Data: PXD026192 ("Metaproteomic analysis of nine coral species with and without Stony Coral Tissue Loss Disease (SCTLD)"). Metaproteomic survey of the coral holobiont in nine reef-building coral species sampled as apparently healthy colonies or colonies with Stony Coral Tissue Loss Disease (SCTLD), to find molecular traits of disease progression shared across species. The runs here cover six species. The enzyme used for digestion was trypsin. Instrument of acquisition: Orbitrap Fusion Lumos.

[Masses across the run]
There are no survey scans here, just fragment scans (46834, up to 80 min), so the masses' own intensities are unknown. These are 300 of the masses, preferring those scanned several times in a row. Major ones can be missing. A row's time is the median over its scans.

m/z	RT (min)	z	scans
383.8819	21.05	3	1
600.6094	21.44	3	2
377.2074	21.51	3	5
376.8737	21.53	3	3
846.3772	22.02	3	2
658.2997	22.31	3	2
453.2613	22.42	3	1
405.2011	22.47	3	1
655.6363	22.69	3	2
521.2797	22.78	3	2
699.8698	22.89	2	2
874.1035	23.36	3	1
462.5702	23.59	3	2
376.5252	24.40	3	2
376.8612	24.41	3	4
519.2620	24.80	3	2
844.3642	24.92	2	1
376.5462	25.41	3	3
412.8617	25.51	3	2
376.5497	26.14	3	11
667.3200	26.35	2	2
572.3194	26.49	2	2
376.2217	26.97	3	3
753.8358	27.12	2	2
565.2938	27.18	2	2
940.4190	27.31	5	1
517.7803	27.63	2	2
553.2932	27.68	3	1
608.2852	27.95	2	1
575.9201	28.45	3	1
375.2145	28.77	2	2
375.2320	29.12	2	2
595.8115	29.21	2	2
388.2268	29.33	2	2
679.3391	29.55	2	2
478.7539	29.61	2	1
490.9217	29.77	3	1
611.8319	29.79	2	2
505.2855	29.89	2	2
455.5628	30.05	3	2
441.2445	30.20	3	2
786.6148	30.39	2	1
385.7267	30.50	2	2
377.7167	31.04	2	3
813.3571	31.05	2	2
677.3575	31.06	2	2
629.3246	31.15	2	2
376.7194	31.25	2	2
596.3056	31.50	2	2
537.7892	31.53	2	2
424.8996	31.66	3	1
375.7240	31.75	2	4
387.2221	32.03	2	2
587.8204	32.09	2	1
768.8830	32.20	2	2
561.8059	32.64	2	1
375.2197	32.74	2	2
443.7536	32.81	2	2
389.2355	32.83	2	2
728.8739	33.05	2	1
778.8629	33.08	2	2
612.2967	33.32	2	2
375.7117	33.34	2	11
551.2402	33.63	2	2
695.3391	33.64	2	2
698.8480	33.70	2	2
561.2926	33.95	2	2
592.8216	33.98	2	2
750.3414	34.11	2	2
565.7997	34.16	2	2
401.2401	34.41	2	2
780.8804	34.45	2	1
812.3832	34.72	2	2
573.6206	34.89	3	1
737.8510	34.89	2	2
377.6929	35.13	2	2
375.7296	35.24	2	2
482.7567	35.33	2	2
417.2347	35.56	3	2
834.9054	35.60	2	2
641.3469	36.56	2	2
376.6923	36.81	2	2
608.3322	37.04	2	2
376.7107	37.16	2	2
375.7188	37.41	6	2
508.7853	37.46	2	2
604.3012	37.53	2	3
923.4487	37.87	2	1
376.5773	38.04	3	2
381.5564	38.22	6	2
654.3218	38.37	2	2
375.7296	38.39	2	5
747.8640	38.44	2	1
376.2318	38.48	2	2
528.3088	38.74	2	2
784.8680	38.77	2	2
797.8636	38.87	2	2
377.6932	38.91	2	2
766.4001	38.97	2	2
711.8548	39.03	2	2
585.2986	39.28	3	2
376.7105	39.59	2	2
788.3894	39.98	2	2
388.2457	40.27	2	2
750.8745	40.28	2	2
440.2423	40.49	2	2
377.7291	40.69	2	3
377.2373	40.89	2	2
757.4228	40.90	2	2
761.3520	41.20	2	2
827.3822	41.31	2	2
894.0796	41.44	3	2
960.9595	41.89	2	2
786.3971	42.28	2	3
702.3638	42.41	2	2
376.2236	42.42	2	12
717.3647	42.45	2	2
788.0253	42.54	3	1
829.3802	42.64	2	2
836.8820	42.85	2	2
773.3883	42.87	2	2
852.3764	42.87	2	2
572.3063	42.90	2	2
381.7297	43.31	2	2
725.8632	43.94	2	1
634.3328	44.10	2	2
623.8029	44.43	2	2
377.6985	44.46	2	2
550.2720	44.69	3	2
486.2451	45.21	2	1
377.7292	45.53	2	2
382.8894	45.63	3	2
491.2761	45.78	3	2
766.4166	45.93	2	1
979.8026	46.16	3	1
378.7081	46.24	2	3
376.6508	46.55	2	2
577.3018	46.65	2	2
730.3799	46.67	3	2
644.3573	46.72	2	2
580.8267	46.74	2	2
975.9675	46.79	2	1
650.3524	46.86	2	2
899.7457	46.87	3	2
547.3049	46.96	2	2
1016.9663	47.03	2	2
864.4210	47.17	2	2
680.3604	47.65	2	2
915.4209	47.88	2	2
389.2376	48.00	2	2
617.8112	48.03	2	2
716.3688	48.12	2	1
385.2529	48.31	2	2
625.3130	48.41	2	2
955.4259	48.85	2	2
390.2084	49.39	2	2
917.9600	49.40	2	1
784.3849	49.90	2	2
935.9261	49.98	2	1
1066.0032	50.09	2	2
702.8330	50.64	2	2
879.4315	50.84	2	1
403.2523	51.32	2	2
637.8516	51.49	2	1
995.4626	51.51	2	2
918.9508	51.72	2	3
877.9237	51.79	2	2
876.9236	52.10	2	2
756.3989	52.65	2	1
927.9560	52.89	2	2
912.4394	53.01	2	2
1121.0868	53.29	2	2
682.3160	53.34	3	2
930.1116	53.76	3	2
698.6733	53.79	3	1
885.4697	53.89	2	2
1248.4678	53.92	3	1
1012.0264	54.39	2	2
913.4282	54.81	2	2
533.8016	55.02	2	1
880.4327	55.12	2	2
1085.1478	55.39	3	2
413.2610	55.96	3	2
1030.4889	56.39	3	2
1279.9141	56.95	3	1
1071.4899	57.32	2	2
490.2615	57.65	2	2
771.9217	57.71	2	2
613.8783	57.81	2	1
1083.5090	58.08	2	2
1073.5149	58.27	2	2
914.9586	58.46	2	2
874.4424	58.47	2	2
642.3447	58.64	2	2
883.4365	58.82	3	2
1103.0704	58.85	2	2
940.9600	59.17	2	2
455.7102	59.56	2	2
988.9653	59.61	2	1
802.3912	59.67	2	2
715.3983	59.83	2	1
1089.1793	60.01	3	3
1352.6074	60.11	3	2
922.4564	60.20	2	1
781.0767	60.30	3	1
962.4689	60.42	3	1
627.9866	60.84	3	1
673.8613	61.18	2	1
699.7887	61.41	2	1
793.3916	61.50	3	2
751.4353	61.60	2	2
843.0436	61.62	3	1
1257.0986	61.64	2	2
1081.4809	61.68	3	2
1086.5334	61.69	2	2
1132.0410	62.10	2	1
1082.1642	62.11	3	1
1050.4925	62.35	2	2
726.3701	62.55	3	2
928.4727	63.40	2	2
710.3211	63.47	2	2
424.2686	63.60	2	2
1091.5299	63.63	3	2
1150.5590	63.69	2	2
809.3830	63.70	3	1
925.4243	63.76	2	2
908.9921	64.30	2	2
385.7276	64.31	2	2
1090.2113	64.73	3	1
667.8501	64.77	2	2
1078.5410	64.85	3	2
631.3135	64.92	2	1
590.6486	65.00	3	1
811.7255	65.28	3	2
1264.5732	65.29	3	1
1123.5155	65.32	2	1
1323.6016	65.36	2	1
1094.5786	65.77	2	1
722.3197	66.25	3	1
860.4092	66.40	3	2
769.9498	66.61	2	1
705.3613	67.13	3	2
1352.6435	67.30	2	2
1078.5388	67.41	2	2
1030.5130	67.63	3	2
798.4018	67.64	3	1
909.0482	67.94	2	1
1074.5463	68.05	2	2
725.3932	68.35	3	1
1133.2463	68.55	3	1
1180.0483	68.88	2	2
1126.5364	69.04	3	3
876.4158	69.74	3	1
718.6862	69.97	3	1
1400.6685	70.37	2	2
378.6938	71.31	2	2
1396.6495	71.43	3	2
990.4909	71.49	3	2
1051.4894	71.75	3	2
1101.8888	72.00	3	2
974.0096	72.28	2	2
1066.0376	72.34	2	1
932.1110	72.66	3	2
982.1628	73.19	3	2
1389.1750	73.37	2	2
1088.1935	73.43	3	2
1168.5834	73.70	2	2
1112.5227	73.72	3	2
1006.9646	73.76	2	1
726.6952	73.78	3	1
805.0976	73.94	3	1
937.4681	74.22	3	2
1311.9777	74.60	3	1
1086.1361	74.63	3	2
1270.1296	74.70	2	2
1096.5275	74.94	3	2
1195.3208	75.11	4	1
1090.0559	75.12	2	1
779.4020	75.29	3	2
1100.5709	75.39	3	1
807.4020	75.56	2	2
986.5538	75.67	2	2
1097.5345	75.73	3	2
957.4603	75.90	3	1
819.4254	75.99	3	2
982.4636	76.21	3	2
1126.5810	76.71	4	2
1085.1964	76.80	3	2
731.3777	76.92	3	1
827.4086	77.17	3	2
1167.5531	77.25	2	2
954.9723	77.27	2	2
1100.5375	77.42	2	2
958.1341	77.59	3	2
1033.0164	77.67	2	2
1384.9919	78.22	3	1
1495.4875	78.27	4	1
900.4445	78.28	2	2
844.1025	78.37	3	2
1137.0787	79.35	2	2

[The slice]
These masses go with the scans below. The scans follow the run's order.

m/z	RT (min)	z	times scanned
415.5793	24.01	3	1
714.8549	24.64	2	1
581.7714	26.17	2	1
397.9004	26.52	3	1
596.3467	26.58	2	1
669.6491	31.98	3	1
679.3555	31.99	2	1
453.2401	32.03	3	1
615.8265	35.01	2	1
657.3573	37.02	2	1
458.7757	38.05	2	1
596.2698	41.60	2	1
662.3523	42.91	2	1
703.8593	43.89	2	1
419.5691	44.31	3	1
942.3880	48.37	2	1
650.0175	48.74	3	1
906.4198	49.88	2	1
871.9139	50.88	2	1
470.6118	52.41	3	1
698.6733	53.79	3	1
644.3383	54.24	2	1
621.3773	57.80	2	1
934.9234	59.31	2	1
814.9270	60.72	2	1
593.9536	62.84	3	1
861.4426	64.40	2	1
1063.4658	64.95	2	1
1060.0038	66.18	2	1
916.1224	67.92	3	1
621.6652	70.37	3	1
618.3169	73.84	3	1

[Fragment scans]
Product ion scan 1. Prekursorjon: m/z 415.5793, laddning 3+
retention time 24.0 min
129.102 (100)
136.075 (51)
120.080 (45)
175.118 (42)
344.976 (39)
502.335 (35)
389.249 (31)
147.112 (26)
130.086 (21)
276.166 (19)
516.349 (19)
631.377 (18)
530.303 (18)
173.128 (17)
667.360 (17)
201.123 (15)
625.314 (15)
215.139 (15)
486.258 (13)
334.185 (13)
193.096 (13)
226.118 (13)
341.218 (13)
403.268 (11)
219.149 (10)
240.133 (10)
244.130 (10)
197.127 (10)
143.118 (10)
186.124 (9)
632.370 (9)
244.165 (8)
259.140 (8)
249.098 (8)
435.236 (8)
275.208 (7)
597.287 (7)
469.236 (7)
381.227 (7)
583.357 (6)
Peaks accounted for:
175.118 → y1
276.166 → y2
389.249 → y3
502.335 → y4
631.377 → y5
486.258 → b4
259.140 → y2-NH3
186.124 → y3-H2O^2+
240.133 → b2-H2O
Putative peptide: KELDKEIITR [secure, 99%]

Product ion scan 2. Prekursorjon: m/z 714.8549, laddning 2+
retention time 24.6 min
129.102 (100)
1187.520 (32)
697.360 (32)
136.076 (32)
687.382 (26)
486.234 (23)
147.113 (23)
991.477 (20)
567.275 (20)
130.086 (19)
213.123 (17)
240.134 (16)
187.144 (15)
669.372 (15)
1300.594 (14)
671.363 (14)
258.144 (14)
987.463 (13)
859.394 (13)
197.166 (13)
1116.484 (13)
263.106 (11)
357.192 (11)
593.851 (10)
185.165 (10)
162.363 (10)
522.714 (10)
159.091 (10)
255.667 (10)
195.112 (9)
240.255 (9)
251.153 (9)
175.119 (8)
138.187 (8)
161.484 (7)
Peaks accounted for:
147.113 → y1
567.275 → y4
859.394 → y6
1116.484 → y8
1187.520 → y9
1300.594 → y10
991.477 → b8
129.102 → y1-H2O
130.086 → y1-NH3
258.144 → y2-NH3
136.076 → Imm-Y
Putative peptide: KLAEQYEEYQK [secure, 99%]

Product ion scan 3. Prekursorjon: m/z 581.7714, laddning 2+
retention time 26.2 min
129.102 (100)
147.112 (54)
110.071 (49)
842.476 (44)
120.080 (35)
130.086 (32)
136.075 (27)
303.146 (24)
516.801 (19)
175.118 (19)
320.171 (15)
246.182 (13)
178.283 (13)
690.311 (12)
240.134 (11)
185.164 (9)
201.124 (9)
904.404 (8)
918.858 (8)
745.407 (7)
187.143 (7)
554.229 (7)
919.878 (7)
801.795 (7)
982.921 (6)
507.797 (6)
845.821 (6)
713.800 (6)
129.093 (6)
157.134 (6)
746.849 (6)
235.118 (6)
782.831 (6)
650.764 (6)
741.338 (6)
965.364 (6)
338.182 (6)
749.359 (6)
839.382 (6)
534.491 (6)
Peaks accounted for: nothing assigned
Putative peptide: unknown

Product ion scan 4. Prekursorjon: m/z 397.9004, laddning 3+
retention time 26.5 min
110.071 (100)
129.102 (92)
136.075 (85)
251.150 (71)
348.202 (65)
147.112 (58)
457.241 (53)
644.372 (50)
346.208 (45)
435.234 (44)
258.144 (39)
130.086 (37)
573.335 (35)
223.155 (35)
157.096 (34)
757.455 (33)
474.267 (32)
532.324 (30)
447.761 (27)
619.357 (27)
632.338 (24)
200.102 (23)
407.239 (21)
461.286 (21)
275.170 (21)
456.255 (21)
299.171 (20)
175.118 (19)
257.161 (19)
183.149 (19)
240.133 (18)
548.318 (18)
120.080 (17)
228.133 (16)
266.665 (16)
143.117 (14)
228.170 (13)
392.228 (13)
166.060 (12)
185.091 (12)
Peaks accounted for:
147.112 → y1
275.170 → y2
346.208 → y3
474.267 → y4
573.335 → y5
644.372 → y6
757.455 → y7
447.761 → y8^2+
185.091 → b2
435.234 → b4
548.318 → b5
619.357 → b6
129.102 → y1-H2O
130.086 → y1-NH3
257.161 → y2-H2O
258.144 → y2-NH3
456.255 → y4-H2O
457.241 → y4-NH3
157.096 → a2
407.239 → a4
392.228 → precursor-NH3^3+
200.102 → int(QA)
223.155 → int(LH-CO)
228.133 → int(VQ)
251.150 → int(LH)
299.171 → int(AVQ)
348.202 → int(PLH)
461.286 → int(PLHI)
532.324 → int(PLHIA)
110.071 → Imm-H
Putative peptide: SPLHIAVQAQK [secure, 99%]

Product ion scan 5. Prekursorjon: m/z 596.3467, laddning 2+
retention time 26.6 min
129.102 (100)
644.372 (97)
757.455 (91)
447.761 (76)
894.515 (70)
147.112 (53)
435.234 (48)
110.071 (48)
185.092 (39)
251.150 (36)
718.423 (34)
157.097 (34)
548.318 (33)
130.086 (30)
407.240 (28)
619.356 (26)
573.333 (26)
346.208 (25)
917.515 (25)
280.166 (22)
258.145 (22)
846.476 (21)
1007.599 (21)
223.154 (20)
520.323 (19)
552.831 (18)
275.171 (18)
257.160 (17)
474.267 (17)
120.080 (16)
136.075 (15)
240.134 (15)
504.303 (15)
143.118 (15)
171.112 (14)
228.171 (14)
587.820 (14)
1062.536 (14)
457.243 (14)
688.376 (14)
Same neutral mass as scan 4, at another charge and at about the same time. The peaks in common include scan 4's y1, y2, y3, y4, y5, y6, y7 and y8^2+.
Peaks accounted for:
147.112 → y1
275.171 → y2
346.208 → y3
474.267 → y4
573.333 → y5
644.372 → y6
757.455 → y7
894.515 → y8
447.761 → y8^2+
1007.599 → y9
504.303 → y9^2+
552.831 → y10^2+
185.092 → b2
435.234 → b4
548.318 → b5
619.356 → b6
718.423 → b7
846.476 → b8
917.515 → b9
129.102 → y1-H2O
130.086 → y1-NH3
257.160 → y2-H2O
258.145 → y2-NH3
457.243 → y4-NH3
280.166 → b3-H2O
157.097 → a2
407.240 → a4
520.323 → a5
143.118 → int(AV-CO)
171.112 → int(AV)
223.154 → int(LH-CO)
251.150 → int(LH)
110.071 → Imm-H
Putative peptide: SPLHIAVQAQK [secure, 99%]

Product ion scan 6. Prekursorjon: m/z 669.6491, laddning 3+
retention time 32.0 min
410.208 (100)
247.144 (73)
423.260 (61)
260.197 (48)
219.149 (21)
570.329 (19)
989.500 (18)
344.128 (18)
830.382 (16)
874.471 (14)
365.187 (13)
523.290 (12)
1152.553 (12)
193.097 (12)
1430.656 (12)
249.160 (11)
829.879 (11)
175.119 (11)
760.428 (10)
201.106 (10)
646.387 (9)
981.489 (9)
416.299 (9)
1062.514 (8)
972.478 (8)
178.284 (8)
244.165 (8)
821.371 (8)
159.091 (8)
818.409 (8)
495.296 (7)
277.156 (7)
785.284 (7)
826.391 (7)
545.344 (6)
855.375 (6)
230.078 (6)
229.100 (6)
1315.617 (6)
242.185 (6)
Peaks accounted for:
416.299 → y3
545.344 → y4
646.387 → y5
760.428 → y6
874.471 → y7
989.500 → y8
1152.553 → y9
1315.617 → y10
1430.656 → y11
829.879 → y13^2+
855.375 → b7
972.478 → y8-NH3
821.371 → y13-NH3^2+
193.097 → a2
344.128 → int(PMD)
785.284 → int(PMDYYD)
830.382 → y13^2+ M+1
Putative peptide: GYKPMDYYDNNTELRK [secure, 99%]

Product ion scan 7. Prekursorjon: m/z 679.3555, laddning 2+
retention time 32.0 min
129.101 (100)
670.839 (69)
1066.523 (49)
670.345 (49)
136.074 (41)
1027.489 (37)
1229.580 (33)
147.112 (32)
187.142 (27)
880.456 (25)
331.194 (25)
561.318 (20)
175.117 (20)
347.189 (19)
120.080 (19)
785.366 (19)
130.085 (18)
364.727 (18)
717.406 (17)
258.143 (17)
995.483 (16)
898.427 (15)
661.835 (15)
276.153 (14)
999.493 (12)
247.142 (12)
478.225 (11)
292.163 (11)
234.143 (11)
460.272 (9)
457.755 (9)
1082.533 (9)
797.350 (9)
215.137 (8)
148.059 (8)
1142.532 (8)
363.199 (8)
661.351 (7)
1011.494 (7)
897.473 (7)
Peaks accounted for:
147.112 → y1
276.153 → y2
347.189 → y3
460.272 → y4
561.318 → y5
717.406 → y7
1066.523 → y10
292.163 → b2
363.199 → b3
478.225 → b4
898.427 → b8
1082.533 → b10
129.101 → y1-H2O
130.085 → y1-NH3
258.143 → y2-H2O
670.345 → precursor-H2O^2+
670.839 → precursor-NH3^2+
187.142 → int(TL-CO)
215.137 → int(TL)
136.074 → Imm-Y
Putative peptide: KYADYGVTLAEK [secure, 99%]

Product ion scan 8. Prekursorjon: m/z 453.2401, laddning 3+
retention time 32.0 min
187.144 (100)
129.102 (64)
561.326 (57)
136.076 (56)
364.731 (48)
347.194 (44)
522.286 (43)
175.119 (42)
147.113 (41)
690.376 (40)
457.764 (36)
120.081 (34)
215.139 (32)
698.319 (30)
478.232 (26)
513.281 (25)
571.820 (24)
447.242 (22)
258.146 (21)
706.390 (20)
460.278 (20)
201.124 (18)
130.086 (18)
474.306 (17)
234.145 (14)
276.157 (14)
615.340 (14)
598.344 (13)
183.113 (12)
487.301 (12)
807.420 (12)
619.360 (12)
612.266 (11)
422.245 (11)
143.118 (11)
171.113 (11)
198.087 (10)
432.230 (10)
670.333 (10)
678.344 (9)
Same neutral mass as scan 7, in a different charge state and at about the same time. The peaks in common include scan 7's b4, y1, y2, y3, y4 and y5.
Peaks accounted for:
147.113 → y1
276.157 → y2
347.194 → y3
460.278 → y4
561.326 → y5
478.232 → b4
698.319 → b6
129.102 → y1-H2O
130.086 → y1-NH3
258.146 → y2-H2O
432.230 → y8-NH3^2+
136.076 → Imm-Y
Putative peptide: KYADYGVTLAEK [secure, 99%]

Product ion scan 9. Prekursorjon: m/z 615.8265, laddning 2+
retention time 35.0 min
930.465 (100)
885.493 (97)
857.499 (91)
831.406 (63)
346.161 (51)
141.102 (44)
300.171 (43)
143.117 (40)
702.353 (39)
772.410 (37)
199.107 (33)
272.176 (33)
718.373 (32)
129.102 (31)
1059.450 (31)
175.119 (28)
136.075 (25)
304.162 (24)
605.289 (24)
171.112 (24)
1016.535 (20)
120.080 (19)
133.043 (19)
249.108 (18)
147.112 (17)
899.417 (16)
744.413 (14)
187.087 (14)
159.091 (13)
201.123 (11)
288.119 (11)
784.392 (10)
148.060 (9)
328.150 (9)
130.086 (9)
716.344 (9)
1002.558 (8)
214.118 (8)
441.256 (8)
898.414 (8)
Peaks accounted for:
148.060 → y1
249.108 → y2
346.161 → y3
171.112 → b2
441.256 → b4
772.410 → b7
885.493 → b8
328.150 → y3-H2O
143.117 → a2
744.413 → a7
857.499 → a8
136.075 → Imm-Y
Putative peptide: LGNRPAYLPTE [secure, 99%]

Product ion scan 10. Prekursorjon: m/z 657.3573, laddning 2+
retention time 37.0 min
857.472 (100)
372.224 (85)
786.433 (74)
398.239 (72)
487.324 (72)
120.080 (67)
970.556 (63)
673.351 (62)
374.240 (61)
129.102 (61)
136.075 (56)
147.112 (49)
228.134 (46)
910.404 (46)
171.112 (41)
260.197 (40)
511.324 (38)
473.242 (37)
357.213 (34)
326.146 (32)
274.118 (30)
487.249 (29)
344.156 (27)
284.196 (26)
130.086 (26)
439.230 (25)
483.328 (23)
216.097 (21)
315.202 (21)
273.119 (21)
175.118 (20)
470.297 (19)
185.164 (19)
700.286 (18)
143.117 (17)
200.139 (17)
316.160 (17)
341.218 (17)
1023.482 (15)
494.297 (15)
Peaks accounted for:
147.112 → y1
315.202 → y3
372.224 → y4
487.249 → y5
673.351 → y7
786.433 → y8
857.472 → y9
970.556 → y10
216.097 → b3
273.119 → b4
344.156 → b5
129.102 → y1-H2O
130.086 → y1-NH3
200.139 → y2-H2O
326.146 → b5-H2O
439.230 → b6-H2O
316.160 → a5
Putative peptide: AGSGALALSVDGPAK [secure, 99%]

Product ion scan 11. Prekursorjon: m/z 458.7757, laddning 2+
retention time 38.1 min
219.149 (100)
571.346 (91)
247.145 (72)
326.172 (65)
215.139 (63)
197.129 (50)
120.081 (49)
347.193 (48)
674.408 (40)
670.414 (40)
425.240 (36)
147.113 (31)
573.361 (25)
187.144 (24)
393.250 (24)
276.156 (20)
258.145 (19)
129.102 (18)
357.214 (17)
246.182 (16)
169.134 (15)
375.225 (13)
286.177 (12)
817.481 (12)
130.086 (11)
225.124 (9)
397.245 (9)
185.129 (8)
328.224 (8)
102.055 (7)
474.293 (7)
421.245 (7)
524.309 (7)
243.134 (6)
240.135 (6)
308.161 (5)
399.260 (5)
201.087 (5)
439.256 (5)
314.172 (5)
Peaks accounted for: nothing assigned
Putative peptide: no confident match

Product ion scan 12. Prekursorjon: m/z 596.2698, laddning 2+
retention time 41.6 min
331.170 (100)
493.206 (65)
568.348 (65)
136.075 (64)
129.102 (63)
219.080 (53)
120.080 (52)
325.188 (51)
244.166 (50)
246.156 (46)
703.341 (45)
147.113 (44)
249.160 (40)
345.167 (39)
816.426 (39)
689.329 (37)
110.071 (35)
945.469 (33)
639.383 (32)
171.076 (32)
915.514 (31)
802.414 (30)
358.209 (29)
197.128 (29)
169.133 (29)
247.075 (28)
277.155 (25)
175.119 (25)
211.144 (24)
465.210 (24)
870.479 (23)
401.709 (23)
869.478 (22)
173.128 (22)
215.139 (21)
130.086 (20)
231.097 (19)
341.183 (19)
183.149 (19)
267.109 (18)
Peaks accounted for:
175.119 → y1
246.156 → y2
703.341 → y6
816.426 → y7
945.469 → y8
247.075 → b2
219.080 → a2
Putative peptide: DMELNDLN[+0.9840]AR [probable, 90%] or DMELN[+0.9840]DLNAR [outside chance, 5%]

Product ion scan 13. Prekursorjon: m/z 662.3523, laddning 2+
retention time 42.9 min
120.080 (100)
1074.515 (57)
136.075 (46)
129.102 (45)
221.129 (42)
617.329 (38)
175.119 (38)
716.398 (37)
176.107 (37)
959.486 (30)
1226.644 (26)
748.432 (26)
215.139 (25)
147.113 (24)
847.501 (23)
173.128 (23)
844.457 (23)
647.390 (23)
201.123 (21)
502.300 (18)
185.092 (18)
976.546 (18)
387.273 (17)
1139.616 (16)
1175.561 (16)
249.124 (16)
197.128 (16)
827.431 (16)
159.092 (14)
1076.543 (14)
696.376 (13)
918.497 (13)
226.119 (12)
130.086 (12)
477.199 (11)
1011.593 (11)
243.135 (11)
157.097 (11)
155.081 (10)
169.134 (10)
Peaks accounted for:
175.119 → y1
647.390 → y5
748.432 → y6
847.501 → y7
976.546 → y8
1139.616 → y9
1226.644 → y10
185.092 → b2
477.199 → b4
157.097 → a2
136.075 → Imm-Y
Putative peptide: PSYEVTPVYLR [secure, 99%]

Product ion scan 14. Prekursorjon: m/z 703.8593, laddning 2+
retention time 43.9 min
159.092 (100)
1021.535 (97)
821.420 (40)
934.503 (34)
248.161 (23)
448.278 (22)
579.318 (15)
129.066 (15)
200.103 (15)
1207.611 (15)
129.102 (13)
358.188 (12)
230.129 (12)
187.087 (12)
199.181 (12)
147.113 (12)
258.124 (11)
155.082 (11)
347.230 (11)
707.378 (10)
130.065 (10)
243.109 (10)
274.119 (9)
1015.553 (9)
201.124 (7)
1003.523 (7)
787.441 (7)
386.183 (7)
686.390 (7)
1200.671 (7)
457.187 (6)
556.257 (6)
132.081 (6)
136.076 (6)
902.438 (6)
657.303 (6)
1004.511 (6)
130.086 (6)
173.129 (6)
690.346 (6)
Peaks accounted for:
147.113 → y1
248.161 → y2
347.230 → y3
448.278 → y4
579.318 → y5
707.378 → y6
821.420 → y7
934.503 → y8
1021.535 → y9
1207.611 → y10
129.066 → b2
200.103 → b3
386.183 → b4
129.102 → y1-H2O
130.086 → y1-NH3
690.346 → y6-NH3
1003.523 → y9-H2O
1004.511 → y9-NH3
358.188 → a4
173.129 → int(SL-CO)
201.124 → int(SL)
230.129 → int(AW-CO)
243.109 → int(NQ)
258.124 → int(AW)
274.119 → int(WS)
159.092 → Imm-W
Putative peptide: GAAWSLNQMTVTK [secure, 99%]

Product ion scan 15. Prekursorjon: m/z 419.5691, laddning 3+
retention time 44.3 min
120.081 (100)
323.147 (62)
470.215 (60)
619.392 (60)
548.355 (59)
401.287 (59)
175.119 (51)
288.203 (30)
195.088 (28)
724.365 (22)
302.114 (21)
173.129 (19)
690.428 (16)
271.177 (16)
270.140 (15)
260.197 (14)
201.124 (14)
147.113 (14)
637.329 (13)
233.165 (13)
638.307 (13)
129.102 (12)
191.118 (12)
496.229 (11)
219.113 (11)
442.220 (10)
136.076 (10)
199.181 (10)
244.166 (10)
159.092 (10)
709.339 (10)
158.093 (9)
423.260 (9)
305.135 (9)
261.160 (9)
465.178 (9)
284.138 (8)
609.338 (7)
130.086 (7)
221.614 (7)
Peaks accounted for:
175.119 → y1
288.203 → y2
401.287 → y3
548.355 → y4
619.392 → y5
690.428 → y6
195.088 → b2
323.147 → b3
470.215 → b4
284.138 → b5^2+
638.307 → b6
709.339 → b7
158.093 → y1-NH3
271.177 → y2-NH3
305.135 → b3-H2O
442.220 → a4
191.118 → int(AF-CO)
219.113 → int(AF)
233.165 → int(FL-CO)
261.160 → int(FL)
120.081 → Imm-F
Putative peptide: GHQFPAAFLIR [secure, 99%]

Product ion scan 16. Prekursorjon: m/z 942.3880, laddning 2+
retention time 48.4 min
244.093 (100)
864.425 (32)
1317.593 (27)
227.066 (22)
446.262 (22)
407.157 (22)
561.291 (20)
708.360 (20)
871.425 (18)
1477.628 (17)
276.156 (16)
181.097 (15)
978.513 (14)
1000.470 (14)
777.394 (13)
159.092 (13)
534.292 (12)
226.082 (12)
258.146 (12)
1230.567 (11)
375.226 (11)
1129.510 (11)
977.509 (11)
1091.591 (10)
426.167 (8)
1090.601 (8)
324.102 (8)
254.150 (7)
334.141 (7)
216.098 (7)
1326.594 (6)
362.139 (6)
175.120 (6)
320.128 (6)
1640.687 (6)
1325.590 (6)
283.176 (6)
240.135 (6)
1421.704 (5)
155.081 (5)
Peaks accounted for:
276.156 → y2
375.226 → y3
446.262 → y4
561.291 → y5
708.360 → y6
871.425 → y7
1000.470 → y8
1129.510 → y9
1230.567 → y10
1317.593 → y11
1477.628 → y12
1640.687 → y13
244.093 → b2
407.157 → b3
258.146 → y2-H2O
226.082 → b2-H2O
227.066 → b2-NH3
216.098 → a2
324.102 → int(YC[+57.0215])
334.141 → int(FDA)
426.167 → int(YFD)
Putative peptide: DQYC[+57.0215]STEQ[+0.9840]YFDAVEK [secure, 99%]

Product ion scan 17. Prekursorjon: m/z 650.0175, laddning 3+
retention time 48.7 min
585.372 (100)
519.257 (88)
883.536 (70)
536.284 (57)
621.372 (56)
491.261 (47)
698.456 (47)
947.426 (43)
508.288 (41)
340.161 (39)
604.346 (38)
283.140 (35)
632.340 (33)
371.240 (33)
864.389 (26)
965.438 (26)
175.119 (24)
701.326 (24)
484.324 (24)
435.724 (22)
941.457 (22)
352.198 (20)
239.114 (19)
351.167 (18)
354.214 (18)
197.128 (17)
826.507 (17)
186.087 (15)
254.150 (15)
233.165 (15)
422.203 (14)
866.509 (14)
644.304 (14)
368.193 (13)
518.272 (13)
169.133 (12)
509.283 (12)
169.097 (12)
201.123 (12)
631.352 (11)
Peaks accounted for:
175.119 → y1
371.240 → y3
484.324 → y4
585.372 → y5
698.456 → y6
239.114 → b2
352.198 → b3
644.304 → b5
701.326 → b6
351.167 → b6^2+
864.389 → b7
965.438 → b8
354.214 → y3-NH3
866.509 → y8-H2O
947.426 → b8-H2O
Putative peptide: THLYEGYTVGEITLPVR [probable, 90%]

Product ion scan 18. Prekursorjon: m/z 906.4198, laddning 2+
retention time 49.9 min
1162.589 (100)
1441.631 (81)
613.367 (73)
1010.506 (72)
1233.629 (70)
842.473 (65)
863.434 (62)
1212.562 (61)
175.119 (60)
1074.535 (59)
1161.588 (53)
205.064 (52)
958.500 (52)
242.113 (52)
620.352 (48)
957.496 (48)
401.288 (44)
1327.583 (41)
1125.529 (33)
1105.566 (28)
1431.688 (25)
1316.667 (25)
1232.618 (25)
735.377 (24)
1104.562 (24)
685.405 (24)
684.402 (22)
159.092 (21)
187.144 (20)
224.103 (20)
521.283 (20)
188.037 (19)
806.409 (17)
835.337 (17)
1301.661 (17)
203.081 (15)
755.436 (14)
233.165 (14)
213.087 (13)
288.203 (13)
Peaks accounted for:
175.119 → y1
288.203 → y2
401.288 → y3
613.367 → y5
684.402 → y6
755.436 → y7
842.473 → y8
957.496 → y9
1104.562 → y10
1161.588 → y11
1232.618 → y12
205.064 → b2
958.500 → y9 M+1
1105.566 → y10 M+1
Putative peptide: GM[+15.9949]LDM[+15.9949]AGFDSAAPDIIR [secure, 99%]

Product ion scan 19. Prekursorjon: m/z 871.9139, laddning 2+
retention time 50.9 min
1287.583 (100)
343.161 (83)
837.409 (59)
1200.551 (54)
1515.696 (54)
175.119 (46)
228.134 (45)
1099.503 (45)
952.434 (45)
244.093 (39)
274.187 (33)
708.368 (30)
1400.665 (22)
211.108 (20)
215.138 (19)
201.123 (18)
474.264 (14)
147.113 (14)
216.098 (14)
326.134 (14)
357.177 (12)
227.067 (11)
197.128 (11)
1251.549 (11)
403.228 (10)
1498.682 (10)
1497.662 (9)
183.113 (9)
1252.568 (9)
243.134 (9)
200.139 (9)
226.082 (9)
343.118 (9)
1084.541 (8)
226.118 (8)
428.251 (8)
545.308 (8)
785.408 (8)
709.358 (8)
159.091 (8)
Peaks accounted for:
175.119 → y1
274.187 → y2
403.228 → y3
474.264 → y4
545.308 → y5
708.368 → y6
837.409 → y7
952.434 → y8
1099.503 → y9
1200.551 → y10
1287.583 → y11
1400.665 → y12
1515.696 → y13
228.134 → b2
343.161 → b3
211.108 → b2-NH3
326.134 → b3-NH3
1251.549 → b11-H2O
200.139 → a2
183.113 → int(LS-H2O)
201.123 → int(LS)
216.098 → int(QD-CO)
244.093 → int(QD)
357.177 → int(QDL)
Putative peptide: VQDLSTFDEYAAEVR [secure, 99%]

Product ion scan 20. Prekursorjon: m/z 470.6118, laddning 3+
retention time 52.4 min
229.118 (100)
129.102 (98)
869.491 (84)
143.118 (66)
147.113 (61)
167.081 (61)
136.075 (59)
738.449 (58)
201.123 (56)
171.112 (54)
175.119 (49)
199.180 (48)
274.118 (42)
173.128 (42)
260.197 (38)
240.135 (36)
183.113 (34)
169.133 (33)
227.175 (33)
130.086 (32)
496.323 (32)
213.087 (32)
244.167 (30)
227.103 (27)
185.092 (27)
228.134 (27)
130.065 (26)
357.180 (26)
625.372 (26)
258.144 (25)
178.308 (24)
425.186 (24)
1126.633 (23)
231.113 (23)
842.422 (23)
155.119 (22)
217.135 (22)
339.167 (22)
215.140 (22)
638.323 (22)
Peaks accounted for:
147.113 → y1
260.197 → y2
496.323 → y4
625.372 → y5
738.449 → y6
869.491 → y7
1126.633 → y10
171.112 → b2
129.102 → y1-H2O
130.086 → y1-NH3
143.118 → a2
228.134 → int(GIG)
240.135 → int(GTV-H2O)
258.144 → int(GTV)
Putative peptide: LGIGTVMLEHVLK [secure, 99%]

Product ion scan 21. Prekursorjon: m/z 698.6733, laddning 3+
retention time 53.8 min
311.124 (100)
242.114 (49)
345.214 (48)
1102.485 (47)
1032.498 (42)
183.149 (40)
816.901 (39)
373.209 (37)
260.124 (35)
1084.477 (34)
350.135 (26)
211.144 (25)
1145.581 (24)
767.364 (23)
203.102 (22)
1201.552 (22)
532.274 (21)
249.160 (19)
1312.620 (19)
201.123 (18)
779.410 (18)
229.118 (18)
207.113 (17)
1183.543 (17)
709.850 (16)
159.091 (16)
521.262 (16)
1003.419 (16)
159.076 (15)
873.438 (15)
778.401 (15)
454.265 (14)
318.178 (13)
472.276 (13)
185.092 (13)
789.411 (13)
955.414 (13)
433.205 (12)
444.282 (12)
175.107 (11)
Peaks accounted for:
311.124 → y2
521.262 → y4
203.102 → b2
260.124 → b3
373.209 → b4
472.276 → b5
185.092 → b2-H2O
242.114 → b3-H2O
454.265 → b5-H2O
175.107 → a2
345.214 → a4
444.282 → a5
350.135 → int(FDS)
Putative peptide: TTGIVFDSGDGVSHTVPIYE [probable, 90%]

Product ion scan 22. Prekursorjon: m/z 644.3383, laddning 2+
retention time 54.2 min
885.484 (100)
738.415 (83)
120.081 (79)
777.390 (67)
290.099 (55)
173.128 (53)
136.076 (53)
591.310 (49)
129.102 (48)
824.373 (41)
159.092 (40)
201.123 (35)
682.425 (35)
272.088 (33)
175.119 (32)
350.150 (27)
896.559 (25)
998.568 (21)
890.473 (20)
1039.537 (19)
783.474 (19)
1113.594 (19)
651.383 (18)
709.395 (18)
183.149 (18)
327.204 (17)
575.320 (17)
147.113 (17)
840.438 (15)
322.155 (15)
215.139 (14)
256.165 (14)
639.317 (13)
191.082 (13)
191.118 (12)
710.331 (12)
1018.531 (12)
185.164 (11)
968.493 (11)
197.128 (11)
Peaks accounted for:
147.113 → y1
201.123 → b2
129.102 → y1-H2O
173.128 → a2
120.081 → Imm-F
136.076 → Imm-Y
Putative peptide: TVEIMISYFGK [uncertain, 60%]

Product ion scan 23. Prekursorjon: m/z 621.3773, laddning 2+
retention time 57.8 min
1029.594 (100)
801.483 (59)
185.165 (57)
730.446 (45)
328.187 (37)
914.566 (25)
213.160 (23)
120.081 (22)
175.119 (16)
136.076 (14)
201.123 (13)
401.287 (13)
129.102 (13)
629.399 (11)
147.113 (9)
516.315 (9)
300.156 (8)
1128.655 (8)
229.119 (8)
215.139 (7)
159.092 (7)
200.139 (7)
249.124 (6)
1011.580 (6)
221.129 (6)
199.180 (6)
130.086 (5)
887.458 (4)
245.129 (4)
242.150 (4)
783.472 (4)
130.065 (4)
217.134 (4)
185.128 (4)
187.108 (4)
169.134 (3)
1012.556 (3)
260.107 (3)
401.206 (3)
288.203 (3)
Peaks accounted for:
175.119 → y1
288.203 → y2
401.287 → y3
516.315 → y4
629.399 → y5
730.446 → y6
801.483 → y7
914.566 → y8
1029.594 → y9
1128.655 → y10
213.160 → b2
328.187 → b3
783.472 → y7-H2O
1011.580 → y9-H2O
185.165 → a2
185.128 → int(LA)
201.123 → int(DL-CO)
215.139 → int(TI)
229.119 → int(DL)
300.156 → int(DLA)
401.206 → int(DLAT)
Putative peptide: LVDLATIDILR [secure, 99%]

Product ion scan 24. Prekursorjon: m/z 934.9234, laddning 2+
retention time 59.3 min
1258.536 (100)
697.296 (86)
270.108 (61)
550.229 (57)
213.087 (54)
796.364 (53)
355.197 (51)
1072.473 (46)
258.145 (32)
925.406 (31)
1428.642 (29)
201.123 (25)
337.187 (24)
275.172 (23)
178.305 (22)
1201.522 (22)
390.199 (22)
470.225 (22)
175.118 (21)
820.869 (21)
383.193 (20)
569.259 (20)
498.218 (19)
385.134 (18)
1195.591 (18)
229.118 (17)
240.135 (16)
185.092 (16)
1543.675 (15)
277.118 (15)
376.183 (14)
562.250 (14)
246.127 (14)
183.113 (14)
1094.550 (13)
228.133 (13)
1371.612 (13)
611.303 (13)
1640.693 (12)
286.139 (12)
Peaks accounted for:
275.172 → y2
390.199 → y3
550.229 → y4
697.296 → y5
796.364 → y6
925.406 → y7
1072.473 → y8
1201.522 → y9
1258.536 → y10
1371.612 → y11
1428.642 → y12
1543.675 → y13
820.869 → y14^2+
229.118 → b2
498.218 → b5
611.303 → b6
258.145 → y2-NH3
201.123 → a2
470.225 → a5
185.092 → int(DP-CO)
213.087 → int(DP)
228.133 → int(GLG)
270.108 → int(PDG)
277.118 → int(EF)
286.139 → int(DGL)
383.193 → int(PDGL)
385.134 → int(DPDG)
569.259 → int(PDGLGE)
Putative peptide: IDPDGLGEFEVFC[+57.0215]DQK [secure, 99%]

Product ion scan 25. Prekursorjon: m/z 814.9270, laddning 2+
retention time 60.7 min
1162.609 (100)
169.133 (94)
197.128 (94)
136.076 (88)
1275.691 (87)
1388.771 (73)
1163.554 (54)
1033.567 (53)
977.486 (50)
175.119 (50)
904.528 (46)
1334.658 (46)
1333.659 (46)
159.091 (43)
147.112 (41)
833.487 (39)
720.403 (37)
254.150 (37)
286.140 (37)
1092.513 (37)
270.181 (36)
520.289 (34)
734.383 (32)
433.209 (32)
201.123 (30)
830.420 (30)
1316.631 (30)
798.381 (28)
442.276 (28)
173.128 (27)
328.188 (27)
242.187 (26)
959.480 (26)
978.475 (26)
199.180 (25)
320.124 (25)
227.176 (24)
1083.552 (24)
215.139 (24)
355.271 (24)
Peaks accounted for:
798.381 → y7
1083.552 → y10
286.140 → b3
433.209 → b4
734.383 → y7-CH4SO
Putative peptide: IGDFILTAPM[+15.9949]VLGHE [uncertain, 55%]

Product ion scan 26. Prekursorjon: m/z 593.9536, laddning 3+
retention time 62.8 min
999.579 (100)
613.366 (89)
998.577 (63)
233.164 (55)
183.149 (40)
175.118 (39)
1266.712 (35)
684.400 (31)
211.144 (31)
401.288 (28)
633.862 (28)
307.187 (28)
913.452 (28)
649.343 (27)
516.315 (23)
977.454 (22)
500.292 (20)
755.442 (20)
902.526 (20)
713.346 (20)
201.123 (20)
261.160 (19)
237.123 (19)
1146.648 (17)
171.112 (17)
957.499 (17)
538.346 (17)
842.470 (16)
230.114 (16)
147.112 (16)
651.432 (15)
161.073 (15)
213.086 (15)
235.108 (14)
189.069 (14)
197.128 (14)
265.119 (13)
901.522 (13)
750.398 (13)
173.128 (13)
Compared with scan 18, this peptide measures about 31.99 Da lighter. The peaks in common include that scan's y1, y3, y5, y6, y7, y8 and y9.
Peaks accounted for:
175.118 → y1
401.288 → y3
516.315 → y4
613.366 → y5
307.187 → y5^2+
684.400 → y6
755.442 → y7
842.470 → y8
957.499 → y9
189.069 → b2
161.073 → a2
230.114 → int(SAA)
Putative peptide: GMLDMAGFDSAAPDIIR [secure, 99%]

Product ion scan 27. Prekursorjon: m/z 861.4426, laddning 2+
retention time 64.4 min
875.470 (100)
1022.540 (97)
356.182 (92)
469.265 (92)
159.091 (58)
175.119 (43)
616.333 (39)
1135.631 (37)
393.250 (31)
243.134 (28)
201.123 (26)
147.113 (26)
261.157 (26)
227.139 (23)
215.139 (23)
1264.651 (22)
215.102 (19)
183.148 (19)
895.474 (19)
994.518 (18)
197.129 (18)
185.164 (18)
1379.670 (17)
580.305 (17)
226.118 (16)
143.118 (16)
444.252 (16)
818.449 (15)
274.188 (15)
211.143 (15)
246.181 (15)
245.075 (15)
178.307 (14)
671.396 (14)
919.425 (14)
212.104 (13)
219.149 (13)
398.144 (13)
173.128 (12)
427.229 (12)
Peaks accounted for:
175.119 → y1
444.252 → y4
671.396 → y6
818.449 → y7
875.470 → y8
1022.540 → y9
1135.631 → y10
1264.651 → y11
1379.670 → y12
427.229 → y4-NH3
143.118 → a2
Putative peptide: AVTADELFGFINPATR [probable, 90%]

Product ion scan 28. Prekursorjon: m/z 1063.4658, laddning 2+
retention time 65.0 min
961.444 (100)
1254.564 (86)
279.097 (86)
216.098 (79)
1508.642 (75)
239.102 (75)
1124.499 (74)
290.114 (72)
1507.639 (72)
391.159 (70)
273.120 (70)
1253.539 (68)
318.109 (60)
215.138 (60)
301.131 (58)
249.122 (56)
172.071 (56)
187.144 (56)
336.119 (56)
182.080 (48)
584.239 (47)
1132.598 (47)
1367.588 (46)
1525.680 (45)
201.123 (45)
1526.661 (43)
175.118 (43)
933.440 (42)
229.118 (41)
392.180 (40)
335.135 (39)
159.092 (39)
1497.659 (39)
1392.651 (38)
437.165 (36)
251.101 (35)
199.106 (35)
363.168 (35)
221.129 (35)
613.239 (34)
Peaks accounted for:
182.080 → y1
239.102 → y2
279.097 → b2
392.180 → b3
961.444 → b8
1124.499 → b9
1253.539 → b10
1367.588 → b11
335.135 → y3-H2O
336.119 → y3-NH3
437.165 → y4-NH3
584.239 → y5-NH3
1507.639 → b13-H2O
1508.642 → b13-NH3
251.101 → a2
933.440 → a8
172.071 → int(NG)
187.144 → int(LT-CO)
201.123 → int(SI)
215.138 → int(LT)
216.098 → int(TN)
221.129 → int(FT-CO)
229.118 → int(DL)
249.122 → int(FT)
273.120 → int(NSA)
301.131 → int(HY)
363.168 → int(FTN)
Putative peptide: YDLTSIMHYENSAFTNGY [secure, 99%]

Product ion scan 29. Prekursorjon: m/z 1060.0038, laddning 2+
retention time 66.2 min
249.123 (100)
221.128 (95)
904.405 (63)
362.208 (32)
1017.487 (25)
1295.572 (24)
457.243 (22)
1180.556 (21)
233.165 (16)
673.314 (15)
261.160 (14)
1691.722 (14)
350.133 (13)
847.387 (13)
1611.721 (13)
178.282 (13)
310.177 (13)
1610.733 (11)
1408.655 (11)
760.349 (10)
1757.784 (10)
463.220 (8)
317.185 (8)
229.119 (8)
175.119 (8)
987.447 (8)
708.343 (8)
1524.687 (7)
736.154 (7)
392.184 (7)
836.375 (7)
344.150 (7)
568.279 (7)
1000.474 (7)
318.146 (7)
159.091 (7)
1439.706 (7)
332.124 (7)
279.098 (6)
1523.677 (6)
Peaks accounted for:
310.177 → y2
457.243 → y3
673.314 → y5
760.349 → y6
847.387 → y7
904.405 → y8
1017.487 → y9
1180.556 → y10
1295.572 → y11
1408.655 → y12
1523.677 → y13
1610.733 → y14
1757.784 → y15
249.123 → b2
362.208 → b3
568.279 → y4-H2O
1000.474 → y9-NH3
221.128 → a2
229.119 → int(DI)
233.165 → int(FI-CO)
261.160 → int(FI)
279.098 → int(DY)
332.124 → int(FSD-H2O)
350.133 → int(FSD)
392.184 → int(IDY)
463.220 → int(IFSD)
1524.687 → y13 M+1
Putative peptide: TFIFSDIDYIGSSSEFYK [secure, 99%]

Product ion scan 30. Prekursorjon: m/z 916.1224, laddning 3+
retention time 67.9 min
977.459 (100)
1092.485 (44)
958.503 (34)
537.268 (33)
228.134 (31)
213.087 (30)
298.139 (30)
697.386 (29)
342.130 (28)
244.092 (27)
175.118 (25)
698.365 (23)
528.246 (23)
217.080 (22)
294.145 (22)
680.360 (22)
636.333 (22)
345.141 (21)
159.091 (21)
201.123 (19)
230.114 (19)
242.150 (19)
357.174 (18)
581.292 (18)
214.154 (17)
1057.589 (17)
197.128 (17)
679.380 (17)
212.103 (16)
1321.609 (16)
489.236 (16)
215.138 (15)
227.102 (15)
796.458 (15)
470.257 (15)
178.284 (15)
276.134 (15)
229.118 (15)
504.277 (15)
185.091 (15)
Peaks accounted for:
537.268 → y5
636.333 → y6
977.459 → y9
489.236 → y9^2+
1092.485 → y10
1321.609 → y12
242.150 → b2
470.257 → b4
697.386 → b6
796.458 → b7
581.292 → b5-NH3
679.380 → b6-H2O
680.360 → b6-NH3
214.154 → a2
185.091 → int(DP-CO)
201.123 → int(LS)
212.103 → int(QT-H2O)
213.087 → int(DP)
217.080 → int(SE)
227.102 → int(PE)
228.134 → int(QV)
229.118 → int(ID)
230.114 → int(QT)
244.092 → int(DQ)
342.130 → int(DPE)
345.141 → int(TQD)
357.174 → int(IDQ)
Putative peptide: QLIDQVVQTALSETQDPEDVSCTVK [probable, 90%]

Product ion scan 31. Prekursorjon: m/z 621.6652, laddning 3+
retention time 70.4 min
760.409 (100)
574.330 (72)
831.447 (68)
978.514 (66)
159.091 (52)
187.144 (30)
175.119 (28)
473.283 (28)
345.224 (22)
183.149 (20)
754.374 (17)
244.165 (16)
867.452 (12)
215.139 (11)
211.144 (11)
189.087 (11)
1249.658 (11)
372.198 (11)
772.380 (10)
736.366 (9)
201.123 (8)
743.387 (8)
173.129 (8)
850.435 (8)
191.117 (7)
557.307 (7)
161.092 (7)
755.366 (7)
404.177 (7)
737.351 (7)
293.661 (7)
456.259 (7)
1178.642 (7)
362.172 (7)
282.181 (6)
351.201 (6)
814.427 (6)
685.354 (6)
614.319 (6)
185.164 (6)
Peaks accounted for:
175.119 → y1
345.224 → y3
473.283 → y4
574.330 → y5
760.409 → y6
831.447 → y7
978.514 → y8
1249.658 → y11
189.087 → b2
404.177 → b4
614.319 → b6
685.354 → b7
772.380 → b8
456.259 → y4-NH3
557.307 → y5-NH3
743.387 → y6-NH3
372.198 → y6-NH3^2+
814.427 → y7-NH3
754.374 → b8-H2O
867.452 → b9-H2O
161.092 → a2
173.129 → int(SI-CO)
183.149 → int(PI-CO)
201.123 → int(SI)
211.144 → int(PI)
282.181 → int(PIA)
159.091 → Imm-W
Putative peptide: TSTNPIASIFAWTQGLR [secure, 99%]

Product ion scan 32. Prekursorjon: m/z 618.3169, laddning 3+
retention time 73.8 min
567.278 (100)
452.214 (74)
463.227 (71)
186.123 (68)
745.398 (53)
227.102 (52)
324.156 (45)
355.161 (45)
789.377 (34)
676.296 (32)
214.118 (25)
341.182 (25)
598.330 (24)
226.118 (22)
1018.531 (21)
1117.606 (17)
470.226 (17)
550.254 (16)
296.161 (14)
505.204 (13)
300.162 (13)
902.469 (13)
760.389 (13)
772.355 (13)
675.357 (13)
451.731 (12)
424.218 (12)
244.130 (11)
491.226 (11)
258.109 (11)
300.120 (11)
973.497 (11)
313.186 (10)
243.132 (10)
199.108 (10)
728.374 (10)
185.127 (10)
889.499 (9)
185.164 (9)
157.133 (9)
Peaks accounted for:
244.130 → y2
470.226 → y4
567.278 → y5
214.118 → b2
676.296 → b6
789.377 → b7
902.469 → b8
973.497 → b9
226.118 → y2-H2O
227.102 → y2-NH3
355.161 → y3-H2O
452.214 → y4-H2O
550.254 → y5-NH3
772.355 → b7-NH3
186.123 → a2
157.133 → int(AI-CO)
185.127 → int(AI)
243.132 → int(LE)
258.109 → int(EQ)
324.156 → int(EPP)
Putative peptide: NVFDEAILAALEPPEQP [secure, 99%]

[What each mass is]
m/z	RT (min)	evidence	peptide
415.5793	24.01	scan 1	KELDKEIITR
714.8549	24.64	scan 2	KLAEQYEEYQK
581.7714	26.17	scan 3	unknown
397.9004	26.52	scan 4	SPLHIAVQAQK
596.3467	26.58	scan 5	SPLHIAVQAQK
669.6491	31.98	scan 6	GYKPMDYYDNNTELRK
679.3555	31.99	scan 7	KYADYGVTLAEK
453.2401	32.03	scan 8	KYADYGVTLAEK
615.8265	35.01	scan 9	LGNRPAYLPTE
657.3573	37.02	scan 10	AGSGALALSVDGPAK
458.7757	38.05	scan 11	unknown
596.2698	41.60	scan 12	DMELNDLN[+0.9840]AR (site uncertain)
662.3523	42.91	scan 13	PSYEVTPVYLR
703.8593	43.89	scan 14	GAAWSLNQMTVTK
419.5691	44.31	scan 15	GHQFPAAFLIR
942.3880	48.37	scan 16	DQYC[+57.0215]STEQ[+0.9840]YFDAVEK
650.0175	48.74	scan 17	THLYEGYTVGEITLPVR
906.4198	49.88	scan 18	GM[+15.9949]LDM[+15.9949]AGFDSAAPDIIR
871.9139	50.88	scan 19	VQDLSTFDEYAAEVR
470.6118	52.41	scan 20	LGIGTVMLEHVLK
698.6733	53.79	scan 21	TTGIVFDSGDGVSHTVPIYE
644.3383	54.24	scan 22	TVEIMISYFGK (uncertain)
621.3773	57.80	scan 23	LVDLATIDILR
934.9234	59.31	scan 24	IDPDGLGEFEVFC[+57.0215]DQK
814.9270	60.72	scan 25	IGDFILTAPM[+15.9949]VLGHE (uncertain)
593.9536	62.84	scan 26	GMLDMAGFDSAAPDIIR
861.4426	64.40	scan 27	AVTADELFGFINPATR
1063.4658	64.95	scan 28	YDLTSIMHYENSAFTNGY
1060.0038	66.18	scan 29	TFIFSDIDYIGSSSEFYK
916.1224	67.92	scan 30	QLIDQVVQTALSETQDPEDVSCTVK
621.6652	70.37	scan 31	TSTNPIASIFAWTQGLR
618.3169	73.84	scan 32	NVFDEAILAALEPPEQP